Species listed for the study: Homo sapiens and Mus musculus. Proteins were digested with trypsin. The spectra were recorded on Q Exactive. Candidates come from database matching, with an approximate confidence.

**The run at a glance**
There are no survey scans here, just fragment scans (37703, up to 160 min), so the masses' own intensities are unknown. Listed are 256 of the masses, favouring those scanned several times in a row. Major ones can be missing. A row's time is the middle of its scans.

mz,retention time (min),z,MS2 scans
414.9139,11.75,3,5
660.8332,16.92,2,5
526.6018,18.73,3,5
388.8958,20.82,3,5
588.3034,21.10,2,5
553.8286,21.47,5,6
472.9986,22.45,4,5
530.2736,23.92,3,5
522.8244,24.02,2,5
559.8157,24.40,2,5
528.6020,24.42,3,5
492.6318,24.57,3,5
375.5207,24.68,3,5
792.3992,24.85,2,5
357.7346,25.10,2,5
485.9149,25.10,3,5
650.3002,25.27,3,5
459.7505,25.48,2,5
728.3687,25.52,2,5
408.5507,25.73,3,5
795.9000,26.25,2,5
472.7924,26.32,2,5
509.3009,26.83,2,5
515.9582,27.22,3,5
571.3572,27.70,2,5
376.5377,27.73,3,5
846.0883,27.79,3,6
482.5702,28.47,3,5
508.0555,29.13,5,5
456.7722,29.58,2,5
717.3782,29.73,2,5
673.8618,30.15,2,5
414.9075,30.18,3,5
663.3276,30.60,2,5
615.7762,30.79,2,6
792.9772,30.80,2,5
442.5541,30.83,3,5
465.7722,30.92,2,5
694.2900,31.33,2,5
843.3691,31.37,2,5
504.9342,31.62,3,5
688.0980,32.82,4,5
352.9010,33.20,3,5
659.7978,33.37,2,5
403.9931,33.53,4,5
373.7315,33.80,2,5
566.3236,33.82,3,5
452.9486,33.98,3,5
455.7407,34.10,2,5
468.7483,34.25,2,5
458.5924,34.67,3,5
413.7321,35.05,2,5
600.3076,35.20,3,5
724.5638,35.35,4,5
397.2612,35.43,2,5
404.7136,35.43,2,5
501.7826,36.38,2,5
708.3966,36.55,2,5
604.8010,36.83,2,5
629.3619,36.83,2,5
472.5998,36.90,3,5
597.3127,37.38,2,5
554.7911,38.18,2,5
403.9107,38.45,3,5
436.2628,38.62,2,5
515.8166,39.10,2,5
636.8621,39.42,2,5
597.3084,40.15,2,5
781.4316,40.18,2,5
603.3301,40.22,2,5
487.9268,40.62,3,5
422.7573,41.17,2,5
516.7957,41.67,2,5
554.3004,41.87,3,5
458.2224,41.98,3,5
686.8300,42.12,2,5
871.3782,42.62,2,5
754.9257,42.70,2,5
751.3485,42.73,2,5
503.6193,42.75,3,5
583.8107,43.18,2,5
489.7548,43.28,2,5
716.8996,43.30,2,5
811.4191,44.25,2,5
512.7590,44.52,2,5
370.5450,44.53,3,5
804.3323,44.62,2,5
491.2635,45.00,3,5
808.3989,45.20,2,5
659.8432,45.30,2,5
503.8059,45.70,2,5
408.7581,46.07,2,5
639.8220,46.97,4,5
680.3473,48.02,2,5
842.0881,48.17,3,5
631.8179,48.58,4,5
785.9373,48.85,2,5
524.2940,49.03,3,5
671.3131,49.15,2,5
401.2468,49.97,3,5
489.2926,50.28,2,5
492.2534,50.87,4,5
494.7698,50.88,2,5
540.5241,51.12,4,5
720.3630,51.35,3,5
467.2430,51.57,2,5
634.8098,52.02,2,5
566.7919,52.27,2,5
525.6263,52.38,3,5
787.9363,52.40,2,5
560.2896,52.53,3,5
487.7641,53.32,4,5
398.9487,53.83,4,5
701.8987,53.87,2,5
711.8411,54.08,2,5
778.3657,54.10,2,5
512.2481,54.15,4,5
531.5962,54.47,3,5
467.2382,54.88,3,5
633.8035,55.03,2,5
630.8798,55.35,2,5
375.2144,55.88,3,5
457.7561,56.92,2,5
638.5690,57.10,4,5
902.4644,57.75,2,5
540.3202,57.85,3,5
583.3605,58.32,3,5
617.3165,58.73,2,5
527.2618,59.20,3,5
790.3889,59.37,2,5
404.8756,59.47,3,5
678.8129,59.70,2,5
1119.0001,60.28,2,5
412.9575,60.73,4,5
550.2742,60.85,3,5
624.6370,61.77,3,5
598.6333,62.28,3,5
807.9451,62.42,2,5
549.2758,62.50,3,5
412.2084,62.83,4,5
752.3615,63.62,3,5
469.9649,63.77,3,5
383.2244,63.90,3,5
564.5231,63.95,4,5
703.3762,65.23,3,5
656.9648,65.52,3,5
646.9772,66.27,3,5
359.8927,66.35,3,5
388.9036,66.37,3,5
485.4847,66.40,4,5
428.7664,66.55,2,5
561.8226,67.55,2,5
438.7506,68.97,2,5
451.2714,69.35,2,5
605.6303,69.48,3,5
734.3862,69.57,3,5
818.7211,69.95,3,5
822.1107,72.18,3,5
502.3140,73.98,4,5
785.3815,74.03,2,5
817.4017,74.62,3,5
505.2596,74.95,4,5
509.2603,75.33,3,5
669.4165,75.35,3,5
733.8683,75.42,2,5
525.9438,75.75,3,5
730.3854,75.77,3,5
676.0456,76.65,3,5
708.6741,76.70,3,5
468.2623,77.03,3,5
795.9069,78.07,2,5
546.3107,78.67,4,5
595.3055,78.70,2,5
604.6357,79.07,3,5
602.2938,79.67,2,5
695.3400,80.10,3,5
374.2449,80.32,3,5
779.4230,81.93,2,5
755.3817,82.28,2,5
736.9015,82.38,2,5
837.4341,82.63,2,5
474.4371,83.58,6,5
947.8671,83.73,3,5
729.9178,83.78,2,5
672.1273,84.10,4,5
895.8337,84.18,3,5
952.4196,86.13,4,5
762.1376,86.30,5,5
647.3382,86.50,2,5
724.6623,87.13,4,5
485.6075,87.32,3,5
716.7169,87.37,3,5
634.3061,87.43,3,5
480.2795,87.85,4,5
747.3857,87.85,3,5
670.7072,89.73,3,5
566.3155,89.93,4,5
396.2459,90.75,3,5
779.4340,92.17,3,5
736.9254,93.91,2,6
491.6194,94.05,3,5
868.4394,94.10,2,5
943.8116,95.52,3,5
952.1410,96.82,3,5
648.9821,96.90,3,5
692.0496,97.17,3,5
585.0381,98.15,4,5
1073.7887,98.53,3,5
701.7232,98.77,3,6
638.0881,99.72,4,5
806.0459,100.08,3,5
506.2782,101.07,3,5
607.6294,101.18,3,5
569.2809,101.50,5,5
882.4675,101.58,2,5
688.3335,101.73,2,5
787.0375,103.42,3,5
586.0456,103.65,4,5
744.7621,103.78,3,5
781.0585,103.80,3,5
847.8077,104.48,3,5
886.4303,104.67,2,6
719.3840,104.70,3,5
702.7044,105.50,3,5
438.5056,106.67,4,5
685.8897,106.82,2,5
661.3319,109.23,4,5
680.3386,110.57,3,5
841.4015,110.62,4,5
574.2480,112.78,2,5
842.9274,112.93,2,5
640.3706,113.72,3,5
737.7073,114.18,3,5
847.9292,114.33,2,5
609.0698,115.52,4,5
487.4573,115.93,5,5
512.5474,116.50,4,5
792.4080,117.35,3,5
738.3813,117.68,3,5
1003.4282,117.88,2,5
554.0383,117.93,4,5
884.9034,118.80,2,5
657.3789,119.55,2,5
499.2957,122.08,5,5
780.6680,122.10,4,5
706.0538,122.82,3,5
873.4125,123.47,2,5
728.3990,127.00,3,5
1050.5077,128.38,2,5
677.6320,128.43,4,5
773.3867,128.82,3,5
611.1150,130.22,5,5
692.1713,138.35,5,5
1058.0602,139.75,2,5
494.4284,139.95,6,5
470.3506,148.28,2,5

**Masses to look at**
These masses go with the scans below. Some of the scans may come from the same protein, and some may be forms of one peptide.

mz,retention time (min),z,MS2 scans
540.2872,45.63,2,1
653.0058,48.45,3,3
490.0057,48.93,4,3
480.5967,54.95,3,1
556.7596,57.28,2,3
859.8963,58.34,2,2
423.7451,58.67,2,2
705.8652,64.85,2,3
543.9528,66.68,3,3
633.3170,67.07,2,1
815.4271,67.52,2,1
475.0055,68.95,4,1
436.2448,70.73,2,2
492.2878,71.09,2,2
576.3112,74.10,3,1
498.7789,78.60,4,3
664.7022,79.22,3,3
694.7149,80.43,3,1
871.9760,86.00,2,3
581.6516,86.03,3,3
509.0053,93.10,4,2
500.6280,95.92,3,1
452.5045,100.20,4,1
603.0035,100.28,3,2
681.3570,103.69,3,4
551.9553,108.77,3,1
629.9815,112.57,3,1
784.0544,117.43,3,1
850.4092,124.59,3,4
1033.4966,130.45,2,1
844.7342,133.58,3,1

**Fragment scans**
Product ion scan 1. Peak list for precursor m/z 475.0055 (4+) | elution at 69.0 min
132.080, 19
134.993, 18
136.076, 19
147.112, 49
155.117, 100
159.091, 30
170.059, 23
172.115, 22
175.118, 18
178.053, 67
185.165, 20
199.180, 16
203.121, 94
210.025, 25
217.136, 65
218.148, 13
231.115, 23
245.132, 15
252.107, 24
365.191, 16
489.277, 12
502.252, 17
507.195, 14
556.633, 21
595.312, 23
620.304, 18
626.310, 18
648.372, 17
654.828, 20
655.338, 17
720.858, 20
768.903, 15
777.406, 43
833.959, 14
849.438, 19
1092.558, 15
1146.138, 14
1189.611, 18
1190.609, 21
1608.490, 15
Assigned peaks:
| m/z | ion |
|---|---|
| 203.121 | a2 |
| 217.136 | int. MI-CO |
| 147.112 | y1 |
| 777.406 | y15++ |
| 252.107 | int. NH |
| 231.115 | b2 |
| 595.312 | y12++ |
| 1190.609 | y12 13C |
| 654.828 | y13-H2O++ |
| 720.858 | y14++ |
| 849.438 | y9 |
| 136.076 | imm Y |
| 1189.611 | y12 |
| 648.372 | y6 |
| 655.338 | y13-NH3++ |
| 365.191 | int. LNH |
| 1092.558 | y11 |
| 245.132 | int. MI |
| 768.903 | y15-NH3++ |
| 833.959 | y16++ |
| 218.148 | y2 |
| 489.277 | y10++ |
Ranked matches:
* VMILNHPDKGGSPYVAAK	very strong, 99%
Source protein: DnaJ homolog subfamily C member 15 (DNAJC15, Q9Y5T4)

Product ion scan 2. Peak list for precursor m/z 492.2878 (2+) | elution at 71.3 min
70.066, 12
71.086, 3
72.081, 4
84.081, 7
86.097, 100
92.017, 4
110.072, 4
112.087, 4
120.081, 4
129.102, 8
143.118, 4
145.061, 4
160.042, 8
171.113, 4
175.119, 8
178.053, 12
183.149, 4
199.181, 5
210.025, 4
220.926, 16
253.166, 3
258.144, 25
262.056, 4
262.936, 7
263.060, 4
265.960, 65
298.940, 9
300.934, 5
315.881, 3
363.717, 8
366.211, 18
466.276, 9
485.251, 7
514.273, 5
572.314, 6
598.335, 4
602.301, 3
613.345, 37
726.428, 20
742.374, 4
Assigned peaks:
| m/z | ion |
|---|---|
| 86.097 | imm L/I |
| 613.345 | y4 |
| 258.144 | b3 |
| 726.428 | y5 |
| 466.276 | y3 |
| 363.717 | y5++ |
| 129.102 | y1-H2O |
| 84.081 | imm K-NH3 |
| 171.113 | int. GL |
| 145.061 | b2 |
| 112.087 | imm R-NH3 |
| 143.118 | int. GL-CO |
| 120.081 | imm F |
Ranked matches:
* SGLIFYRK	very strong, 99%
Source protein: Serine hydroxymethyltransferase, mitochondrial (SHMT2, P34897)

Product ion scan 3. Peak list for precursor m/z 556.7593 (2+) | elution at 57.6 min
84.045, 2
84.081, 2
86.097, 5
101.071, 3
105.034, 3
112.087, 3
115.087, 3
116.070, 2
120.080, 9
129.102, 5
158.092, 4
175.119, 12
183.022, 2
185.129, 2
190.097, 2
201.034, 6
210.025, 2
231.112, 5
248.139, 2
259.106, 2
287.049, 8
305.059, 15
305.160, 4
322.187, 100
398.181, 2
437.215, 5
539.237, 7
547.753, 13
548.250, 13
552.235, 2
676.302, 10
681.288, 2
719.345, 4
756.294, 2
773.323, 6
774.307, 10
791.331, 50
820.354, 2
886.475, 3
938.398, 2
Assigned peaks:
| m/z | ion |
|---|---|
| 322.187 | y2 |
| 791.331 | b6 |
| 548.250 | p-NH3++ |
| 547.753 | p-H2O++ |
| 175.119 | y1 |
| 774.307 | b6-NH3 |
| 676.302 | b5 |
| 120.080 | imm F |
| 773.323 | b6-H2O |
| 437.215 | y3 |
| 305.160 | y2-NH3 |
| 158.092 | y1-NH3 |
| 112.087 | imm R-NH3 |
| 101.071 | a1 |
| 820.354 | y6-NH3 |
| 84.045 | imm E-H2O |
| 259.106 | b2-NH3 |
| 681.288 | y5 |
| 248.139 | a2 |
| 938.398 | b7 |
| 552.235 | y4 |
Ranked matches:
* QFREDDFR	very strong, 99%
Source protein: Serine hydroxymethyltransferase, mitochondrial (SHMT2, P34897)

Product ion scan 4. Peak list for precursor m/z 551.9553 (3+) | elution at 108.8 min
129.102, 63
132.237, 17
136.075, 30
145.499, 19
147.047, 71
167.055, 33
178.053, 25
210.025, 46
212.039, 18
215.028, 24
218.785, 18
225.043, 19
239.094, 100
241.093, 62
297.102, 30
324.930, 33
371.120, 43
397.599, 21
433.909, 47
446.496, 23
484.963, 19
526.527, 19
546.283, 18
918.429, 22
Assigned peaks: no assignments
Ranked matches: not identified

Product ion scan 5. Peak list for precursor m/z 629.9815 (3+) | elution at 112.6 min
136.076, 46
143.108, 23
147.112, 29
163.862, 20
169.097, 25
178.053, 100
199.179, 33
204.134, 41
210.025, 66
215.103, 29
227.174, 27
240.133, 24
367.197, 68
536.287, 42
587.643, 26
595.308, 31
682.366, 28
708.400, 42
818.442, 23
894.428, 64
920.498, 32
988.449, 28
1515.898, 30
Assigned peaks:
| m/z | ion |
|---|---|
| 367.197 | y3 |
| 894.428 | y15++ |
| 136.076 | imm Y |
| 708.400 | y6 |
| 204.134 | y2 |
| 595.308 | y5 |
| 215.103 | b2 |
| 147.112 | y1 |
Ranked matches:
* VDEMRGYAEKLIDYGK selected as M+1	strong, 90%
Source protein: Large ribosomal subunit protein bL17m (MRPL17, Q9NRX2)

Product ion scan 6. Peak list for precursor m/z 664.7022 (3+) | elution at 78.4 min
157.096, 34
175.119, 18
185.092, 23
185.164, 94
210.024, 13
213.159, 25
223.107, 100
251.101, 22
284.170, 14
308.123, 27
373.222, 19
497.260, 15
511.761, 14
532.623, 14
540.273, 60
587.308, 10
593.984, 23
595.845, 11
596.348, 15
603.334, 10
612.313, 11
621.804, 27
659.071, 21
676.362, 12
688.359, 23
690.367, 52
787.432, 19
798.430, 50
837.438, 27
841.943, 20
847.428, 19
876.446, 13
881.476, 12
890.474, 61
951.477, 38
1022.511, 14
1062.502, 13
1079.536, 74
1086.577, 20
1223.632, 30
Assigned peaks:
| m/z | ion |
|---|---|
| 185.164 | a2 |
| 890.474 | y16++ |
| 798.430 | y14++ |
| 1223.632 | y11 |
| 213.159 | b2 |
| 688.359 | y6 |
| 593.984 | y16+++ |
| 841.943 | y15++ |
| 1086.577 | y10 |
| 373.222 | int. PFK |
| 787.432 | y7 |
| 284.170 | y2 |
| 881.476 | y16-H2O++ |
| 676.362 | y12++ |
| 612.313 | y11++ |
| 603.334 | b11++ |
| 587.308 | y5 |
Ranked matches:
* VIPSPFKHADIVTTTTHK	very strong, 99%
Source protein: Serine hydroxymethyltransferase, mitochondrial (SHMT2, P34897)
Another precursor seems to contribute: SYGANFSWNKR (2+), giving y1 175.119, b2 251.101, b3 308.123, y5 690.367, y6 837.438, y7 951.477, y8 1022.511, y9 1079.536

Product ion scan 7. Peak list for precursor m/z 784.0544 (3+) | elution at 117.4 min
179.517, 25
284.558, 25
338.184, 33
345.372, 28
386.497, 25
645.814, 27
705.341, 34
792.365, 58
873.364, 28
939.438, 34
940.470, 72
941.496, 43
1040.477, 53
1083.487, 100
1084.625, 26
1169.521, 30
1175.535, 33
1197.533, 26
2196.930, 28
Assigned peaks:
| m/z | ion |
|---|---|
| 940.470 | b10 |
| 792.365 | y7 |
| 1040.477 | y9 |
| 939.438 | y8 |
| 705.341 | y6 |
| 1169.521 | y10 |
Ranked matches:
* AGRTLTPAGDLQETFSGMDQVR	strong, 90%
Source protein: Presequence protease, mitochondrial (PITRM1, Q5JRX3)

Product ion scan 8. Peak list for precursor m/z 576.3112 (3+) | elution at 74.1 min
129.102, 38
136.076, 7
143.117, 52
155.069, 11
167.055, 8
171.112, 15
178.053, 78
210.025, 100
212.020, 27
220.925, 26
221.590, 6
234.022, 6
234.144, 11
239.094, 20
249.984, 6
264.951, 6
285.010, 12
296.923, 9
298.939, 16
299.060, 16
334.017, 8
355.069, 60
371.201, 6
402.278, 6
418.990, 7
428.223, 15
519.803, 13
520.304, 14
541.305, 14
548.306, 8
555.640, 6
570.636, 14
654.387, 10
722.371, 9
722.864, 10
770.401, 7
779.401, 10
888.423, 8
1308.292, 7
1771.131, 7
Assigned peaks: no assignments
Ranked matches: unassigned

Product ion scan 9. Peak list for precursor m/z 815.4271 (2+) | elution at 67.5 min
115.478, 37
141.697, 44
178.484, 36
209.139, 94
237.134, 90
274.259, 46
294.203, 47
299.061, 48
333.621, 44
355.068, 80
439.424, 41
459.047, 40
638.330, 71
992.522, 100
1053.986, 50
Assigned peaks:
| m/z | ion |
|---|---|
| 992.522 | b10 |
| 209.139 | a2 |
| 237.134 | b2 |
| 638.330 | b6 |
Ranked matches:
* HVGKTDPGTVFVMNK	weak, 60%
* other	weak, 40%
Source protein: Large ribosomal subunit protein mL39 (MRPL39, Q9NYK5), if the peptide is right

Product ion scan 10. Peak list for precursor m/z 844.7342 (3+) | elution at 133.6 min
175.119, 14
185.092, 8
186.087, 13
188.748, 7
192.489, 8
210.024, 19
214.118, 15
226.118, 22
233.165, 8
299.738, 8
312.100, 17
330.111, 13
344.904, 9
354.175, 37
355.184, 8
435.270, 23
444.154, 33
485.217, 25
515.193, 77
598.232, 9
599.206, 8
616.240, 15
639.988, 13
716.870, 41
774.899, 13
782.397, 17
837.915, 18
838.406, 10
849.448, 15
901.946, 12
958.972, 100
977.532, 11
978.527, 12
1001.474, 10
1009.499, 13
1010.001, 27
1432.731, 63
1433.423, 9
Assigned peaks:
| m/z | ion |
|---|---|
| 958.972 | y16++ |
| 515.193 | b5 |
| 1432.731 | y12 |
| 716.870 | y12++ |
| 354.175 | int. PQQ |
| 444.154 | b4 |
| 1010.001 | y17++ 13C |
| 485.217 | int. PQQM |
| 435.270 | y3 |
| 226.118 | int. PQ |
| 837.915 | y14-NH3++ |
| 312.100 | b3-H2O |
| 782.397 | y13++ |
| 214.118 | int. VN |
| 616.240 | b6 |
| 849.448 | y7 |
| 175.119 | y1 |
| 330.111 | b3 |
| 186.087 | int. NA |
| 1009.499 | y17++ |
| 978.527 | y8 13C |
| 901.946 | y15-NH3++ |
| 977.532 | y8 |
| 598.232 | b6-H2O |
| 599.206 | b6-NH3 |
Ranked matches:
* C(pyrocam)SVNATPQQMPQTEKAVEDFLR	weak, 40%
* other	weak, 60%
Source protein: Presequence protease, mitochondrial (PITRM1, Q5JRX3), if the peptide is right

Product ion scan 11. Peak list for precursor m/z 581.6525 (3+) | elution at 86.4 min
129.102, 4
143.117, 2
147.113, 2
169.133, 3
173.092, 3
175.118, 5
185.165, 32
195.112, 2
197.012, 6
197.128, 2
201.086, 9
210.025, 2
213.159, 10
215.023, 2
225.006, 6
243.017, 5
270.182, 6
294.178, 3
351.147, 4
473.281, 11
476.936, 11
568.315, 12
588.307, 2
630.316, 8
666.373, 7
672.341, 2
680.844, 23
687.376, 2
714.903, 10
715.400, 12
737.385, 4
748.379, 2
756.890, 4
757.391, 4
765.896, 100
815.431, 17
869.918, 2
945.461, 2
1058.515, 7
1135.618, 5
Assigned peaks:
| m/z | ion |
|---|---|
| 765.896 | y14++ |
| 185.165 | a2 |
| 680.844 | y12++ |
| 815.431 | y15++ |
| 473.281 | y4 |
| 213.159 | b2 |
| 630.316 | y11++ |
| 270.182 | b3 |
| 175.118 | y1 |
| 757.391 | y14-NH3++ |
| 756.890 | y14-H2O++ |
| 737.385 | y13++ |
| 945.461 | y8 |
| 588.307 | y5 |
| 687.376 | y6 |
Ranked matches:
* LVGLTGTREEVDQVAR	very strong, 99%
Source protein: Protein SCO1 homolog, mitochondrial (SCO1, O75880)

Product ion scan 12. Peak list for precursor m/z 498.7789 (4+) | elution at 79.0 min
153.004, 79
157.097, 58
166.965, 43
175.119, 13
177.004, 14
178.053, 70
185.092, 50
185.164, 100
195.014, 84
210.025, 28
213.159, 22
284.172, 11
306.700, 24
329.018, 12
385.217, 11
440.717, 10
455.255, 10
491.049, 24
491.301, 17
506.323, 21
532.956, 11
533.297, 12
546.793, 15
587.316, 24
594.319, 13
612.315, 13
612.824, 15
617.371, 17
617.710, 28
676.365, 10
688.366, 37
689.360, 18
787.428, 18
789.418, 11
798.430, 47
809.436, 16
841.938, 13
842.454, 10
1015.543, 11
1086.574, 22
The same neutral mass as scan 6, at another charge. Recurring here: scan 6's y5, y6, y7, y10, y11++, y12++, y14++ and y15++.
Assigned peaks:
| m/z | ion |
|---|---|
| 185.164 | a2 |
| 798.430 | y14++ |
| 688.366 | y6 |
| 587.316 | y5 |
| 1086.574 | y10 |
| 213.159 | b2 |
| 787.428 | y7 |
| 546.793 | b10++ |
| 841.938 | y15++ |
| 612.315 | y11++ |
| 385.217 | y3 |
| 789.418 | y14-H2O++ |
| 1015.543 | y9 |
| 284.172 | y2 |
| 676.365 | y12++ |
Ranked matches:
* VIPSPFKHADIVTTTTHK	very strong, 99%
Source protein: Serine hydroxymethyltransferase, mitochondrial (SHMT2, P34897)

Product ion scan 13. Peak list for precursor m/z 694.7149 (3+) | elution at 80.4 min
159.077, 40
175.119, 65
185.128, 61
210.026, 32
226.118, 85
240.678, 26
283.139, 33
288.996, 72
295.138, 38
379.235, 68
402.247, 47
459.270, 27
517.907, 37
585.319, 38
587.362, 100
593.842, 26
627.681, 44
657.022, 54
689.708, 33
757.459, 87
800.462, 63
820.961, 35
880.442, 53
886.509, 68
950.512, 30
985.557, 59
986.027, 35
Assigned peaks:
| m/z | ion |
|---|---|
| 587.362 | y6 |
| 757.459 | y8 |
| 886.509 | y9 |
| 379.235 | y8++ |
| 175.119 | y1 |
| 185.128 | b2 |
| 657.022 | y19+++ |
| 880.442 | b8-NH3 |
| 402.247 | y4 |
| 820.961 | y16++ |
| 950.512 | b9-H2O |
Ranked matches:
* IAEQQKAQAEVEGLGKGVAR	strong, 90%
Source protein: Plectin (PLEC, Q15149)

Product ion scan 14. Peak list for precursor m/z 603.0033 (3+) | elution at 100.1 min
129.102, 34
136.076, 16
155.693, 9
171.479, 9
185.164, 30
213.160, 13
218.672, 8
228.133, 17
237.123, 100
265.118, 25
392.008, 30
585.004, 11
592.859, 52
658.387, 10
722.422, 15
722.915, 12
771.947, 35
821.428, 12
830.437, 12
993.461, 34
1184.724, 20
Assigned peaks:
| m/z | ion |
|---|---|
| 237.123 | a2 |
| 592.859 | y10++ |
| 771.947 | y14++ |
| 129.102 | y1-H2O |
| 265.118 | b2 |
| 1184.724 | y10 |
| 228.133 | int. VGA |
| 136.076 | imm Y |
| 722.422 | y13++ |
| 658.387 | y11++ |
Ranked matches:
* TYVGAMPGKIIQC(cam)LKK	strong, 90%
Source protein: Lon protease homolog, mitochondrial (LONP1, P36776)

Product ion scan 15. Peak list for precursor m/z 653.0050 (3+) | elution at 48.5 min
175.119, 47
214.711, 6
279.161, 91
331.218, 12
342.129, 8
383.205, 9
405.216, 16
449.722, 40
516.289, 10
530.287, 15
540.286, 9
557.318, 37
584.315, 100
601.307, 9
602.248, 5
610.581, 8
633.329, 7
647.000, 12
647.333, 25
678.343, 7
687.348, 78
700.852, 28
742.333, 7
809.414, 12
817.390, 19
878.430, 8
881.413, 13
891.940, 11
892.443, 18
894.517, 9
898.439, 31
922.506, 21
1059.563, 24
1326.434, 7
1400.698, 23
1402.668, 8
Assigned peaks:
| m/z | ion |
|---|---|
| 584.315 | b5 |
| 279.161 | y4++ |
| 687.348 | y11++ |
| 175.119 | y1 |
| 449.722 | y7++ |
| 557.318 | y4 |
| 898.439 | y7 |
| 700.852 | b12++ |
| 647.333 | p-NH3+++ |
| 1059.563 | b9 |
| 1400.698 | b12 |
| 922.506 | b8 |
| 892.443 | b15++ 13C |
| 405.216 | b7++ |
| 530.287 | b9++ |
| 881.413 | y7-NH3 |
| 331.218 | y2 |
| 809.414 | b7 |
| 647.000 | p-H2O+++ |
| 891.940 | b15++ |
| 894.517 | a8 |
| 540.286 | y4-NH3 |
| 383.205 | int. PER |
| 342.129 | int. PED |
| 878.430 | y14-NH3++ |
| 678.343 | y11-H2O++ |
Ranked matches:
* LARQDPQLHPEDPERR	strong, 90%
Source protein: Large ribosomal subunit protein bL28m (MRPL28, Q13084)

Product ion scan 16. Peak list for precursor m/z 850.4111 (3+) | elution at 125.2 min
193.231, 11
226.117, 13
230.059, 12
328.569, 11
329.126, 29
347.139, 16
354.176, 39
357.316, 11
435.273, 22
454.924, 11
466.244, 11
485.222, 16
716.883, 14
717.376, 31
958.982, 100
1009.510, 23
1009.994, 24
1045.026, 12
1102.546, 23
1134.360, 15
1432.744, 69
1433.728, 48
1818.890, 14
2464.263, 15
Assigned peaks:
| m/z | ion |
|---|---|
| 958.982 | y16++ |
| 1432.744 | y12 |
| 354.176 | int. PQQ |
| 329.126 | b3-H2O |
| 1009.510 | y17++ |
| 435.273 | y3 |
| 347.139 | b3 |
| 485.222 | int. PQQM |
| 716.883 | y12++ |
| 226.117 | int. PQ |
| 230.059 | b2-H2O |
| 1045.026 | y18++ |
Ranked matches:
* C(cam)SVNATPQQMPQTEKAVEDFLR	strong, 90%
Source protein: Presequence protease, mitochondrial (PITRM1, Q5JRX3)

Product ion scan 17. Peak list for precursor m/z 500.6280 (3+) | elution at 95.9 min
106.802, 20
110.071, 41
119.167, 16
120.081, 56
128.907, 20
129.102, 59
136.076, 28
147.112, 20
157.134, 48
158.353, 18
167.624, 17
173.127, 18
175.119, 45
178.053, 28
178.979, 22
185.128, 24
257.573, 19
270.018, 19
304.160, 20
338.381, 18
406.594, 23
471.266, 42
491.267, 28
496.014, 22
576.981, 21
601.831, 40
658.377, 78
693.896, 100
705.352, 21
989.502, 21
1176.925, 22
Assigned peaks:
| m/z | ion |
|---|---|
| 693.896 | y12++ |
| 658.377 | y11++ |
| 157.134 | a2 |
| 175.119 | y1 |
| 471.266 | y4 |
| 601.831 | y10++ |
| 136.076 | imm Y |
| 185.128 | b2 |
Ranked matches:
* LAIAERYLVPQAR	strong, 90%
Source protein: Lon protease homolog, mitochondrial (LONP1, P36776)

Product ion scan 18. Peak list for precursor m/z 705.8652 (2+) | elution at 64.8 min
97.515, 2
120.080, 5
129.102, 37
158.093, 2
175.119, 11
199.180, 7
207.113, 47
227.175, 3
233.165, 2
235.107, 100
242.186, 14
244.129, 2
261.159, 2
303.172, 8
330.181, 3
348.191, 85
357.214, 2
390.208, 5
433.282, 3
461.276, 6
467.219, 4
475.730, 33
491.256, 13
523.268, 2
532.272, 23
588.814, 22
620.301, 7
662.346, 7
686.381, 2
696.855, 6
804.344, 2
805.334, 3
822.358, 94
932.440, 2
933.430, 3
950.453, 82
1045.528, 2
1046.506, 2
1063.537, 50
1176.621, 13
Assigned peaks:
| m/z | ion |
|---|---|
| 235.107 | b2 |
| 822.358 | y7 |
| 348.191 | b3 |
| 950.453 | y8 |
| 1063.537 | y9 |
| 207.113 | a2 |
| 475.730 | y8++ |
| 532.272 | y9++ |
| 588.814 | y10++ |
| 242.186 | int. LK |
| 491.256 | y4 |
| 1176.621 | y10 |
| 175.119 | y1 |
| 662.346 | y11++ |
| 620.301 | y5 |
| 199.180 | int. LL-CO |
| 696.855 | p-H2O++ |
| 461.276 | b4 |
| 120.080 | imm F |
| 390.208 | y3 |
| 467.219 | y8-NH3++ |
| 933.430 | y8-NH3 |
| 227.175 | int. LL |
| 330.181 | b3-H2O |
| 433.282 | a4 |
| 805.334 | y7-NH3 |
| 804.344 | y7-H2O |
| 686.381 | b6-H2O |
| 523.268 | y9-H2O++ |
| 261.159 | int. FL |
| 1045.528 | y9-H2O |
| 158.093 | y1-NH3 |
| 932.440 | y8-H2O |
| 1046.506 | y9-NH3 |
| 233.165 | int. FL-CO |
| 244.129 | int. KD |
| 357.214 | int. LKD |
Ranked matches:
* SFLLKDSETSQR	very strong, 99%
Source protein: Serine hydroxymethyltransferase, mitochondrial (SHMT2, P34897)

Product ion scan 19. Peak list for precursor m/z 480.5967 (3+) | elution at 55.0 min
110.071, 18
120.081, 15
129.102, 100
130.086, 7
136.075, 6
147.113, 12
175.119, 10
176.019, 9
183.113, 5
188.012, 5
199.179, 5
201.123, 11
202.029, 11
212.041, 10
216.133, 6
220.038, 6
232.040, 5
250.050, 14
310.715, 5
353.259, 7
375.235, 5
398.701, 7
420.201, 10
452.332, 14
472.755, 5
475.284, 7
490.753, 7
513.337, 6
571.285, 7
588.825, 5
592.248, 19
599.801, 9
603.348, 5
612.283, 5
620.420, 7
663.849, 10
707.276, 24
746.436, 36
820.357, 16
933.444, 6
Assigned peaks:
| m/z | ion |
|---|---|
| 707.276 | y6 |
| 592.248 | y5 |
| 110.071 | imm H |
| 820.357 | y7 |
| 420.201 | y3 |
| 663.849 | y11++ |
| 175.119 | y1 |
| 599.801 | y10++ |
| 620.420 | b5 |
| 933.444 | y8 |
| 310.715 | b5++ |
Ranked matches:
* IKKHLLN(deam)GDNMR	very strong, 99%
Source protein: Presequence protease, mitochondrial (PITRM1, Q5JRX3)

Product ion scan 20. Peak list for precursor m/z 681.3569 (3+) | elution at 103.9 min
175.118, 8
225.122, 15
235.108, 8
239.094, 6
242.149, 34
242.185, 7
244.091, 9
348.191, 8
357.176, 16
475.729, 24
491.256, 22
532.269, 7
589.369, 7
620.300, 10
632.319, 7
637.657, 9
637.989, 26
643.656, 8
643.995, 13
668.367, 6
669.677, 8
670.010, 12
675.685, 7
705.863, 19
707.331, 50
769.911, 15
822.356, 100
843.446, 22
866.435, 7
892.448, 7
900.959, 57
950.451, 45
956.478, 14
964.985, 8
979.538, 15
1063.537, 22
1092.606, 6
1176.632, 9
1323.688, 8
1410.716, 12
Relative to scan 18, this peptide measures about 631.33 Da heavier. Recurring here: that scan's y1, y4, y5, y7, y8, y8++, y9 and y9++. Moved by the same mass: that scan's b2 to 866.435 (b7 here), b4 to 1092.606 (b9 here).
Assigned peaks:
| m/z | ion |
|---|---|
| 822.356 | y7 |
| 900.959 | y15++ |
| 707.331 | y6 |
| 950.451 | y8 |
| 242.149 | b2 |
| 475.729 | y8++ |
| 1063.537 | y9 |
| 843.446 | y14++ |
| 491.256 | y4 |
| 705.863 | y12++ |
| 357.176 | b3 |
| 225.122 | b2-NH3 |
| 769.911 | y13++ |
| 956.478 | y16-NH3++ |
| 643.995 | y16+++ 13C |
| 1410.716 | y12 |
| 620.300 | y5 |
| 244.091 | int. QD |
| 175.118 | y1 |
| 348.191 | int. SFL |
| 964.985 | y16++ |
| 235.108 | int. SF |
| 643.656 | y16+++ |
| 1323.688 | y11 |
| 675.685 | p-NH3+++ |
| 866.435 | b7 |
| 892.448 | y15-NH3++ |
| 242.185 | int. LK |
| 532.269 | y9++ |
| 1092.606 | b9 |
| 668.367 | b11++ |
Ranked matches:
* LQDFKSFLLKDSETSQR	very strong, 99%
Source protein: Serine hydroxymethyltransferase, mitochondrial (SHMT2, P34897)

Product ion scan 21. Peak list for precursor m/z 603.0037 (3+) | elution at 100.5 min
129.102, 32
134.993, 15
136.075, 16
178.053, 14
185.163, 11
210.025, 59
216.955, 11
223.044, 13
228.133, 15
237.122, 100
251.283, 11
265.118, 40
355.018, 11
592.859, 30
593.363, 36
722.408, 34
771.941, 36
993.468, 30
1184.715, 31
Same precursor as scan 14 and at about the same time. Recurring here: scan 14's b2, y10, y10++, y13++ and y14++.
Assigned peaks:
| m/z | ion |
|---|---|
| 237.122 | a2 |
| 265.118 | b2 |
| 593.363 | y10++ 13C |
| 771.941 | y14++ |
| 722.408 | y13++ |
| 129.102 | y1-H2O |
| 1184.715 | y10 |
| 592.859 | y10++ |
| 136.075 | imm Y |
| 228.133 | int. VGA |
Ranked matches:
* TYVGAMPGKIIQC(cam)LKK	weak, 60%
* other	weak, 40%
Source protein: Lon protease homolog, mitochondrial (LONP1, P36776), if the peptide is right

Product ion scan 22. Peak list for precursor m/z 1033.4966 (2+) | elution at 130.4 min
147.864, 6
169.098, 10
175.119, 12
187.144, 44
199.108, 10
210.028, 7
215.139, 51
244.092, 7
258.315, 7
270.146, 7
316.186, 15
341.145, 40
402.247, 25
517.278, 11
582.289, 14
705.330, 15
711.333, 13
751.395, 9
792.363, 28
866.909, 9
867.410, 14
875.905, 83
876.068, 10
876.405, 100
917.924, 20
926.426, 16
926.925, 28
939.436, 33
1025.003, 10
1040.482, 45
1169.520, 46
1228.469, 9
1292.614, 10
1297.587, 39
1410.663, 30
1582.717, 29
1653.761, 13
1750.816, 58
Relative to scan 7, the neutral mass is about 284.16 Da lighter. Shared peaks include that scan's y6, y7, y8, y9 and y10.
Assigned peaks:
| m/z | ion |
|---|---|
| 876.405 | y16++ 13C |
| 875.905 | y16++ |
| 1750.816 | y16 |
| 215.139 | b2 |
| 1169.520 | y10 |
| 1040.482 | y9 |
| 187.144 | a2 |
| 341.145 | int. PAGD |
| 1297.587 | y11 |
| 939.436 | y8 |
| 1410.663 | y12 |
| 1582.717 | y14 |
| 926.925 | y17++ 13C |
| 792.363 | y7 |
| 402.247 | y3 |
| 917.924 | y17-NH3++ |
| 926.426 | y17++ |
| 705.330 | y6 |
| 316.186 | b3 |
| 582.289 | int. PAGDLQ |
| 867.410 | y16-H2O++ 13C |
| 1653.761 | y15 |
| 175.119 | y1 |
| 517.278 | y4 |
| 169.098 | int. PA |
| 199.108 | int. TP |
| 866.909 | y16-H2O++ |
| 751.395 | b8-H2O |
| 270.146 | int. TPA |
| 244.092 | int. DQ |
Ranked matches:
* TLTPAGDLQETFSGMDQVR	very strong, 99%
Source protein: Presequence protease, mitochondrial (PITRM1, Q5JRX3)

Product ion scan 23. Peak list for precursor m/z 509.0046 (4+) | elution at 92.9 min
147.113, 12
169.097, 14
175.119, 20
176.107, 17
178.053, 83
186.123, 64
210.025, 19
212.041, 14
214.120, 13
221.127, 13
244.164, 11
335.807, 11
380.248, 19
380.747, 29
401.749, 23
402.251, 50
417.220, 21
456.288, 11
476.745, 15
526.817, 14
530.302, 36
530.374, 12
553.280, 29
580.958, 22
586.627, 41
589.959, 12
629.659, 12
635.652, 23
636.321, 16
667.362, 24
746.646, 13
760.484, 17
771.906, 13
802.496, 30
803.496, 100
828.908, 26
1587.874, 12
Assigned peaks:
| m/z | ion |
|---|---|
| 586.627 | y14+++ |
| 530.302 | y4 |
| 828.908 | y13++ |
| 667.362 | y5 |
| 635.652 | y15+++ |
| 417.220 | y3 |
| 175.119 | y1 |
Ranked matches:
* GAFTDNERIFSQHLQNR	strong, 90%
Source protein: Presequence protease, mitochondrial (PITRM1, Q5JRX3)

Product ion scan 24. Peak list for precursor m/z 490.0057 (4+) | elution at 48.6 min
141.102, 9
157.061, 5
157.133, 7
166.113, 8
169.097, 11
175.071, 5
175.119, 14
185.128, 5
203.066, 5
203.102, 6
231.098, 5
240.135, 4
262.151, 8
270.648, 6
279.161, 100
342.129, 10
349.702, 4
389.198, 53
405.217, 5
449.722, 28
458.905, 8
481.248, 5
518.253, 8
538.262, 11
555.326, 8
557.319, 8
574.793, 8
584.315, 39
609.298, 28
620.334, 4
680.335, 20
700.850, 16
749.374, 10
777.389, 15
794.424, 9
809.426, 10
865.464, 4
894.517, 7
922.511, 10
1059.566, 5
Same neutral mass as scan 15, at another charge and at about the same time. Recurring here: scan 15's b7++, b8, b9, b12++, y1, y4, y4++ and y7++.
Assigned peaks:
| m/z | ion |
|---|---|
| 279.161 | y4++ |
| 584.315 | b5 |
| 449.722 | y7++ |
| 700.850 | b12++ |
| 175.119 | y1 |
| 342.129 | int. PED |
| 809.426 | b7 |
| 922.511 | b8 |
| 749.374 | b13++ |
| 574.793 | y9++ |
| 166.113 | y2++ |
| 518.253 | y8++ |
| 557.319 | y4 |
| 157.133 | a2 |
| 894.517 | a8 |
| 270.648 | y4-NH3++ |
| 405.217 | b7++ |
| 1059.566 | b9 |
| 185.128 | b2 |
Ranked matches:
* LARQDPQLHPEDPERR	very strong, 99%
Source protein: Large ribosomal subunit protein bL28m (MRPL28, Q13084)

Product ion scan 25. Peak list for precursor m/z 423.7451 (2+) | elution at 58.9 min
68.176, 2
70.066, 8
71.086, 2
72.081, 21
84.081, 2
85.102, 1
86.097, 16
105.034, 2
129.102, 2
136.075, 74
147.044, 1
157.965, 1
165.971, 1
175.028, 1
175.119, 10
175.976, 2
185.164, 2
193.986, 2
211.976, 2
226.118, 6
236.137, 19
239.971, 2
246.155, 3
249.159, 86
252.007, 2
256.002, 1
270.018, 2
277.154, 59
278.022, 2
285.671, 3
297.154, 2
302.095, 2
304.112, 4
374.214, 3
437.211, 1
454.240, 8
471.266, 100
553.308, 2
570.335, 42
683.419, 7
Assigned peaks:
| m/z | ion |
|---|---|
| 471.266 | y4 |
| 249.159 | a2 |
| 136.075 | imm Y |
| 277.154 | b2 |
| 570.335 | y5 |
| 72.081 | imm V |
| 236.137 | y4++ |
| 86.097 | imm L/I |
| 175.119 | y1 |
| 70.066 | imm P |
| 454.240 | y4-NH3 |
| 683.419 | y6 |
| 226.118 | int. PQ |
| 374.214 | y3 |
| 285.671 | y5++ |
| 246.155 | y2 |
| 297.154 | int. PQA |
| 553.308 | y5-NH3 |
Ranked matches:
* YLVPQAR	very strong, 99%
Source protein: Lon protease homolog, mitochondrial (LONP1, P36776)

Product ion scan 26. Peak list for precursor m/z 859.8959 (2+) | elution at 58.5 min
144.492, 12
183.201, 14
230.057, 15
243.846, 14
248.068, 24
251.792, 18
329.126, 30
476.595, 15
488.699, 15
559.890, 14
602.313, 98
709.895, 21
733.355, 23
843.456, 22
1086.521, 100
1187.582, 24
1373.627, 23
Assigned peaks:
| m/z | ion |
|---|---|
| 1086.521 | y9 |
| 602.313 | y5 |
| 329.126 | b3-H2O |
| 248.068 | b2 |
| 1187.582 | y10 |
| 733.355 | y6 |
| 230.057 | b2-H2O |
Ranked matches:
* C(cam)SVNATPQQMPQTEK	strong, 90%
Source protein: Presequence protease, mitochondrial (PITRM1, Q5JRX3)

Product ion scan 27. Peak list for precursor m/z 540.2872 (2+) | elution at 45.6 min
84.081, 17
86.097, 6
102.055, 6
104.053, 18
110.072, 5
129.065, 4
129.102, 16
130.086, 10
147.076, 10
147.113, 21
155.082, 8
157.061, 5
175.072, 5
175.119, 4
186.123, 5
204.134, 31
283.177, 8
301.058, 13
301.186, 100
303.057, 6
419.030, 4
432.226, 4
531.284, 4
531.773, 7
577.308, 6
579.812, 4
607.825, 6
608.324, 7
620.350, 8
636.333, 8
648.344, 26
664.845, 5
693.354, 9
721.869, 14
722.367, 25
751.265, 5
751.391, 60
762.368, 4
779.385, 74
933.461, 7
Assigned peaks:
| m/z | ion |
|---|---|
| 301.186 | y3 |
| 779.385 | b7 |
| 751.391 | a7 |
| 204.134 | y2 |
| 648.344 | b6 |
| 147.113 | y1 |
| 104.053 | imm M |
| 84.081 | imm K-NH3 |
| 129.102 | y1-H2O |
| 130.086 | y1-NH3 |
| 620.350 | a6 |
| 283.177 | y3-H2O |
| 155.082 | int. PG |
| 933.461 | b9 |
| 531.773 | p-NH3++ |
| 577.308 | b5 |
| 186.123 | y2-H2O |
| 531.284 | p-H2O++ |
| 432.226 | y4 |
| 129.065 | int. GA |
Ranked matches:
* RTYVGAMPGK	very strong, 99%
Source protein: Lon protease homolog, mitochondrial (LONP1, P36776)

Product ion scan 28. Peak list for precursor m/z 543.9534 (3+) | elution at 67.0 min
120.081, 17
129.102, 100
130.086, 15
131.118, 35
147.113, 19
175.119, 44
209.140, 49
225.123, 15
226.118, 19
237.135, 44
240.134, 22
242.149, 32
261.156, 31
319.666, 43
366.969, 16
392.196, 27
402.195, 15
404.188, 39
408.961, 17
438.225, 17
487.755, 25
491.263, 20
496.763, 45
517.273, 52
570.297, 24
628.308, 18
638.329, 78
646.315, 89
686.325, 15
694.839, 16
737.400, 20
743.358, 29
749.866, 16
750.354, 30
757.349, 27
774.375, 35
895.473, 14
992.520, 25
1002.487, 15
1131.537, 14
Assigned peaks:
| m/z | ion |
|---|---|
| 129.102 | y1-H2O |
| 638.329 | b6 |
| 209.140 | a2 |
| 496.763 | b10++ |
| 237.135 | b2 |
| 319.666 | b6++ |
| 261.156 | y2 |
| 392.196 | y3 |
| 487.755 | b10-H2O++ |
| 992.520 | b10 |
| 570.297 | b11++ |
| 491.263 | y4 |
| 737.400 | y6 |
| 147.113 | y1 |
| 120.081 | imm F |
| 438.225 | b9-H2O++ |
| 130.086 | y1-NH3 |
| 895.473 | y8 |
Ranked matches:
* HVGKTDPGTVFVMNK	very strong, 99%
Source protein: Large ribosomal subunit protein mL39 (MRPL39, Q9NYK5)
Another precursor seems to contribute: LQEKEDLQELNDR (3+), giving y1 175.119, b2 242.149, y3 404.188, y4 517.273, y5 646.315, b6 743.358, y6 774.375, y8 1002.487

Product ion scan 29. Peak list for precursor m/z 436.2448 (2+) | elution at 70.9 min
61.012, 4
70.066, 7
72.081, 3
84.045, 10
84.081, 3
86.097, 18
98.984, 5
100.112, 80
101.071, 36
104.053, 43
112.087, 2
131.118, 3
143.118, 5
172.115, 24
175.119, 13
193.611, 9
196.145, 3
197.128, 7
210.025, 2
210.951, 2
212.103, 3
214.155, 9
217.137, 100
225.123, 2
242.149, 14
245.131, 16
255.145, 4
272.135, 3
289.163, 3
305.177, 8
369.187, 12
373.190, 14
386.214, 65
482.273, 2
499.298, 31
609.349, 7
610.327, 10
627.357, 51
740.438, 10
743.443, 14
Assigned peaks:
| m/z | ion |
|---|---|
| 217.137 | a2 |
| 386.214 | y3 |
| 627.357 | y5 |
| 104.053 | imm M |
| 101.071 | imm Q |
| 499.298 | y4 |
| 86.097 | imm L/I |
| 245.131 | b2 |
| 373.190 | b3 |
| 242.149 | int. LQ |
| 175.119 | y1 |
| 369.187 | y3-NH3 |
| 740.438 | y6 |
| 84.045 | imm Q-NH3 |
| 610.327 | y5-NH3 |
| 214.155 | int. LQ-CO |
| 70.066 | imm P |
| 212.103 | int. PN |
| 272.135 | y2-NH3 |
| 289.163 | y2 |
| 482.273 | y4-NH3 |
| 112.087 | imm R-NH3 |
Ranked matches:
* MLQIPNR	very strong, 99%
Source protein: Large ribosomal subunit protein bL17m (MRPL17, Q9NRX2)

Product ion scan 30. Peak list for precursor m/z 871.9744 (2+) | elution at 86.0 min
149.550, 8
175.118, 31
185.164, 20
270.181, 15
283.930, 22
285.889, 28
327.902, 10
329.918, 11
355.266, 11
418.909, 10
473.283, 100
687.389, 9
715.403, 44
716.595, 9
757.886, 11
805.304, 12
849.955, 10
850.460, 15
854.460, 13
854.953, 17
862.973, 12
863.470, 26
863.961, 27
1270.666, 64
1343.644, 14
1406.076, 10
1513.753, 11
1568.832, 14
Same neutral mass as scan 11, in a different charge state and at about the same time. Shared peaks include scan 11's b3, y1, y4 and y6.
Assigned peaks:
| m/z | ion |
|---|---|
| 473.283 | y4 |
| 1270.666 | b12 |
| 175.118 | y1 |
| 863.470 | p-NH3++ |
| 185.164 | a2 |
| 270.181 | b3 |
| 1568.832 | b15 |
| 1343.644 | y12-NH3 |
| 862.973 | p-H2O++ |
| 1513.753 | y14-NH3 |
| 687.389 | y6 |
Ranked matches:
* LVGLTGTREEVDQVAR	strong, 90%
Source protein: Protein SCO1 homolog, mitochondrial (SCO1, O75880)

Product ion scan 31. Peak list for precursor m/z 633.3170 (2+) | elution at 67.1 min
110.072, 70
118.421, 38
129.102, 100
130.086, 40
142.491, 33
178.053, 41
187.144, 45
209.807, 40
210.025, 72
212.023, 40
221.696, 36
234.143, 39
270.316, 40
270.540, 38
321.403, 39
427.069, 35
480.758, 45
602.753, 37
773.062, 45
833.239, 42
Assigned peaks: no assignments
Ranked matches: unassigned

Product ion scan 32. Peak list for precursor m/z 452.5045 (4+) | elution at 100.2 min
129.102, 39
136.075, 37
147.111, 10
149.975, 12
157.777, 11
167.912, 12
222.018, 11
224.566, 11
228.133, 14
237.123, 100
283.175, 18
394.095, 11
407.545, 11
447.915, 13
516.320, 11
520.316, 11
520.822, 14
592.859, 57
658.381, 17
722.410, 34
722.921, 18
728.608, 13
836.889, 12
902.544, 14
Same neutral mass as scan 14, at another charge and at about the same time. Shared peaks include that scan's y10++, y11++ and y13++.
Assigned peaks:
| m/z | ion |
|---|---|
| 237.123 | a2 |
| 592.859 | y10++ |
| 129.102 | y1-H2O |
| 136.075 | imm Y |
| 722.410 | y13++ |
| 283.175 | int. PGK |
| 658.381 | y11++ |
| 902.544 | y7 |
| 228.133 | int. VGA |
| 147.111 | y1 |
Ranked matches:
* TYVGAMPGKIIQC(cam)LKK	strong, 90%
Source protein: Lon protease homolog, mitochondrial (LONP1, P36776)

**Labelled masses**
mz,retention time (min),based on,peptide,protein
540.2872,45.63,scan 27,RTYVGAMPGK,LONP1
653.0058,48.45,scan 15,LARQDPQLHPEDPERR,MRPL28
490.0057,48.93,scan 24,LARQDPQLHPEDPERR,MRPL28
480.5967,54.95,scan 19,IKKHLLN(deam)GDNMR,PITRM1
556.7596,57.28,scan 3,QFREDDFR,SHMT2
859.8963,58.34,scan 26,C(cam)SVNATPQQMPQTEK,PITRM1
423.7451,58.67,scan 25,YLVPQAR,LONP1
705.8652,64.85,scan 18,SFLLKDSETSQR,SHMT2
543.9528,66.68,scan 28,HVGKTDPGTVFVMNK,MRPL39
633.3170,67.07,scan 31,unassigned,-
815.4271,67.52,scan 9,HVGKTDPGTVFVMNK (uncertain),"MRPL39, if the peptide is right"
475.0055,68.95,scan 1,VMILNHPDKGGSPYVAAK,DNAJC15
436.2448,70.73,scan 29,MLQIPNR,MRPL17
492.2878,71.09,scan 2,SGLIFYRK,SHMT2
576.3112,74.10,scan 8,unassigned,-
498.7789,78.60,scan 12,VIPSPFKHADIVTTTTHK,SHMT2
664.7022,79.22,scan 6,VIPSPFKHADIVTTTTHK,SHMT2
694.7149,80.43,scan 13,IAEQQKAQAEVEGLGKGVAR,PLEC
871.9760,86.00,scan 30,LVGLTGTREEVDQVAR,SCO1
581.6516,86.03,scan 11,LVGLTGTREEVDQVAR,SCO1
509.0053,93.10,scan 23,GAFTDNERIFSQHLQNR,PITRM1
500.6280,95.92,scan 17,LAIAERYLVPQAR,LONP1
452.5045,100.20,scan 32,TYVGAMPGKIIQC(cam)LKK,LONP1
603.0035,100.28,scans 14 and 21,TYVGAMPGKIIQC(cam)LKK,LONP1
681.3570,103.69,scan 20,LQDFKSFLLKDSETSQR,SHMT2
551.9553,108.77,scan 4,unassigned,-
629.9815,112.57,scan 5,VDEMRGYAEKLIDYGK selected as M+1,MRPL17
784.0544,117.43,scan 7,AGRTLTPAGDLQETFSGMDQVR,PITRM1
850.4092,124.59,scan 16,C(cam)SVNATPQQMPQTEKAVEDFLR,PITRM1
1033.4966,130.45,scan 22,TLTPAGDLQETFSGMDQVR,PITRM1
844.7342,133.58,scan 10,C(pyrocam)SVNATPQQMPQTEKAVEDFLR (only a guess),"PITRM1, if the peptide is right"

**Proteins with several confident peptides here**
- Scans 2, 3, 6, 12, 18 and 20: 5 peptides of Serine hydroxymethyltransferase, mitochondrial (SHMT2, P34897). These scans cover residues 263-280, 287-294, 435-442 and 465-481 of its 504 residues.
- Scans 5 and 29: 2 peptides of Large ribosomal subunit protein bL17m (MRPL17, Q9NRX2). These scans cover residues 49-64 and 107-113 of its 175 residues.
- Scans 7, 16, 19, 22, 23 and 26: 6 peptides of Presequence protease, mitochondrial (PITRM1, Q5JRX3). These scans cover residues 208-224, 726-747 and 768-801 of its 1037 residues. Scan 10 may belong here too.
- Scans 14, 17, 25, 27 and 32: 4 peptides of Lon protease homolog, mitochondrial (LONP1, P36776). These scans cover residues 563-579 and 667-679 of its 959 residues. Scan 21 may belong here too.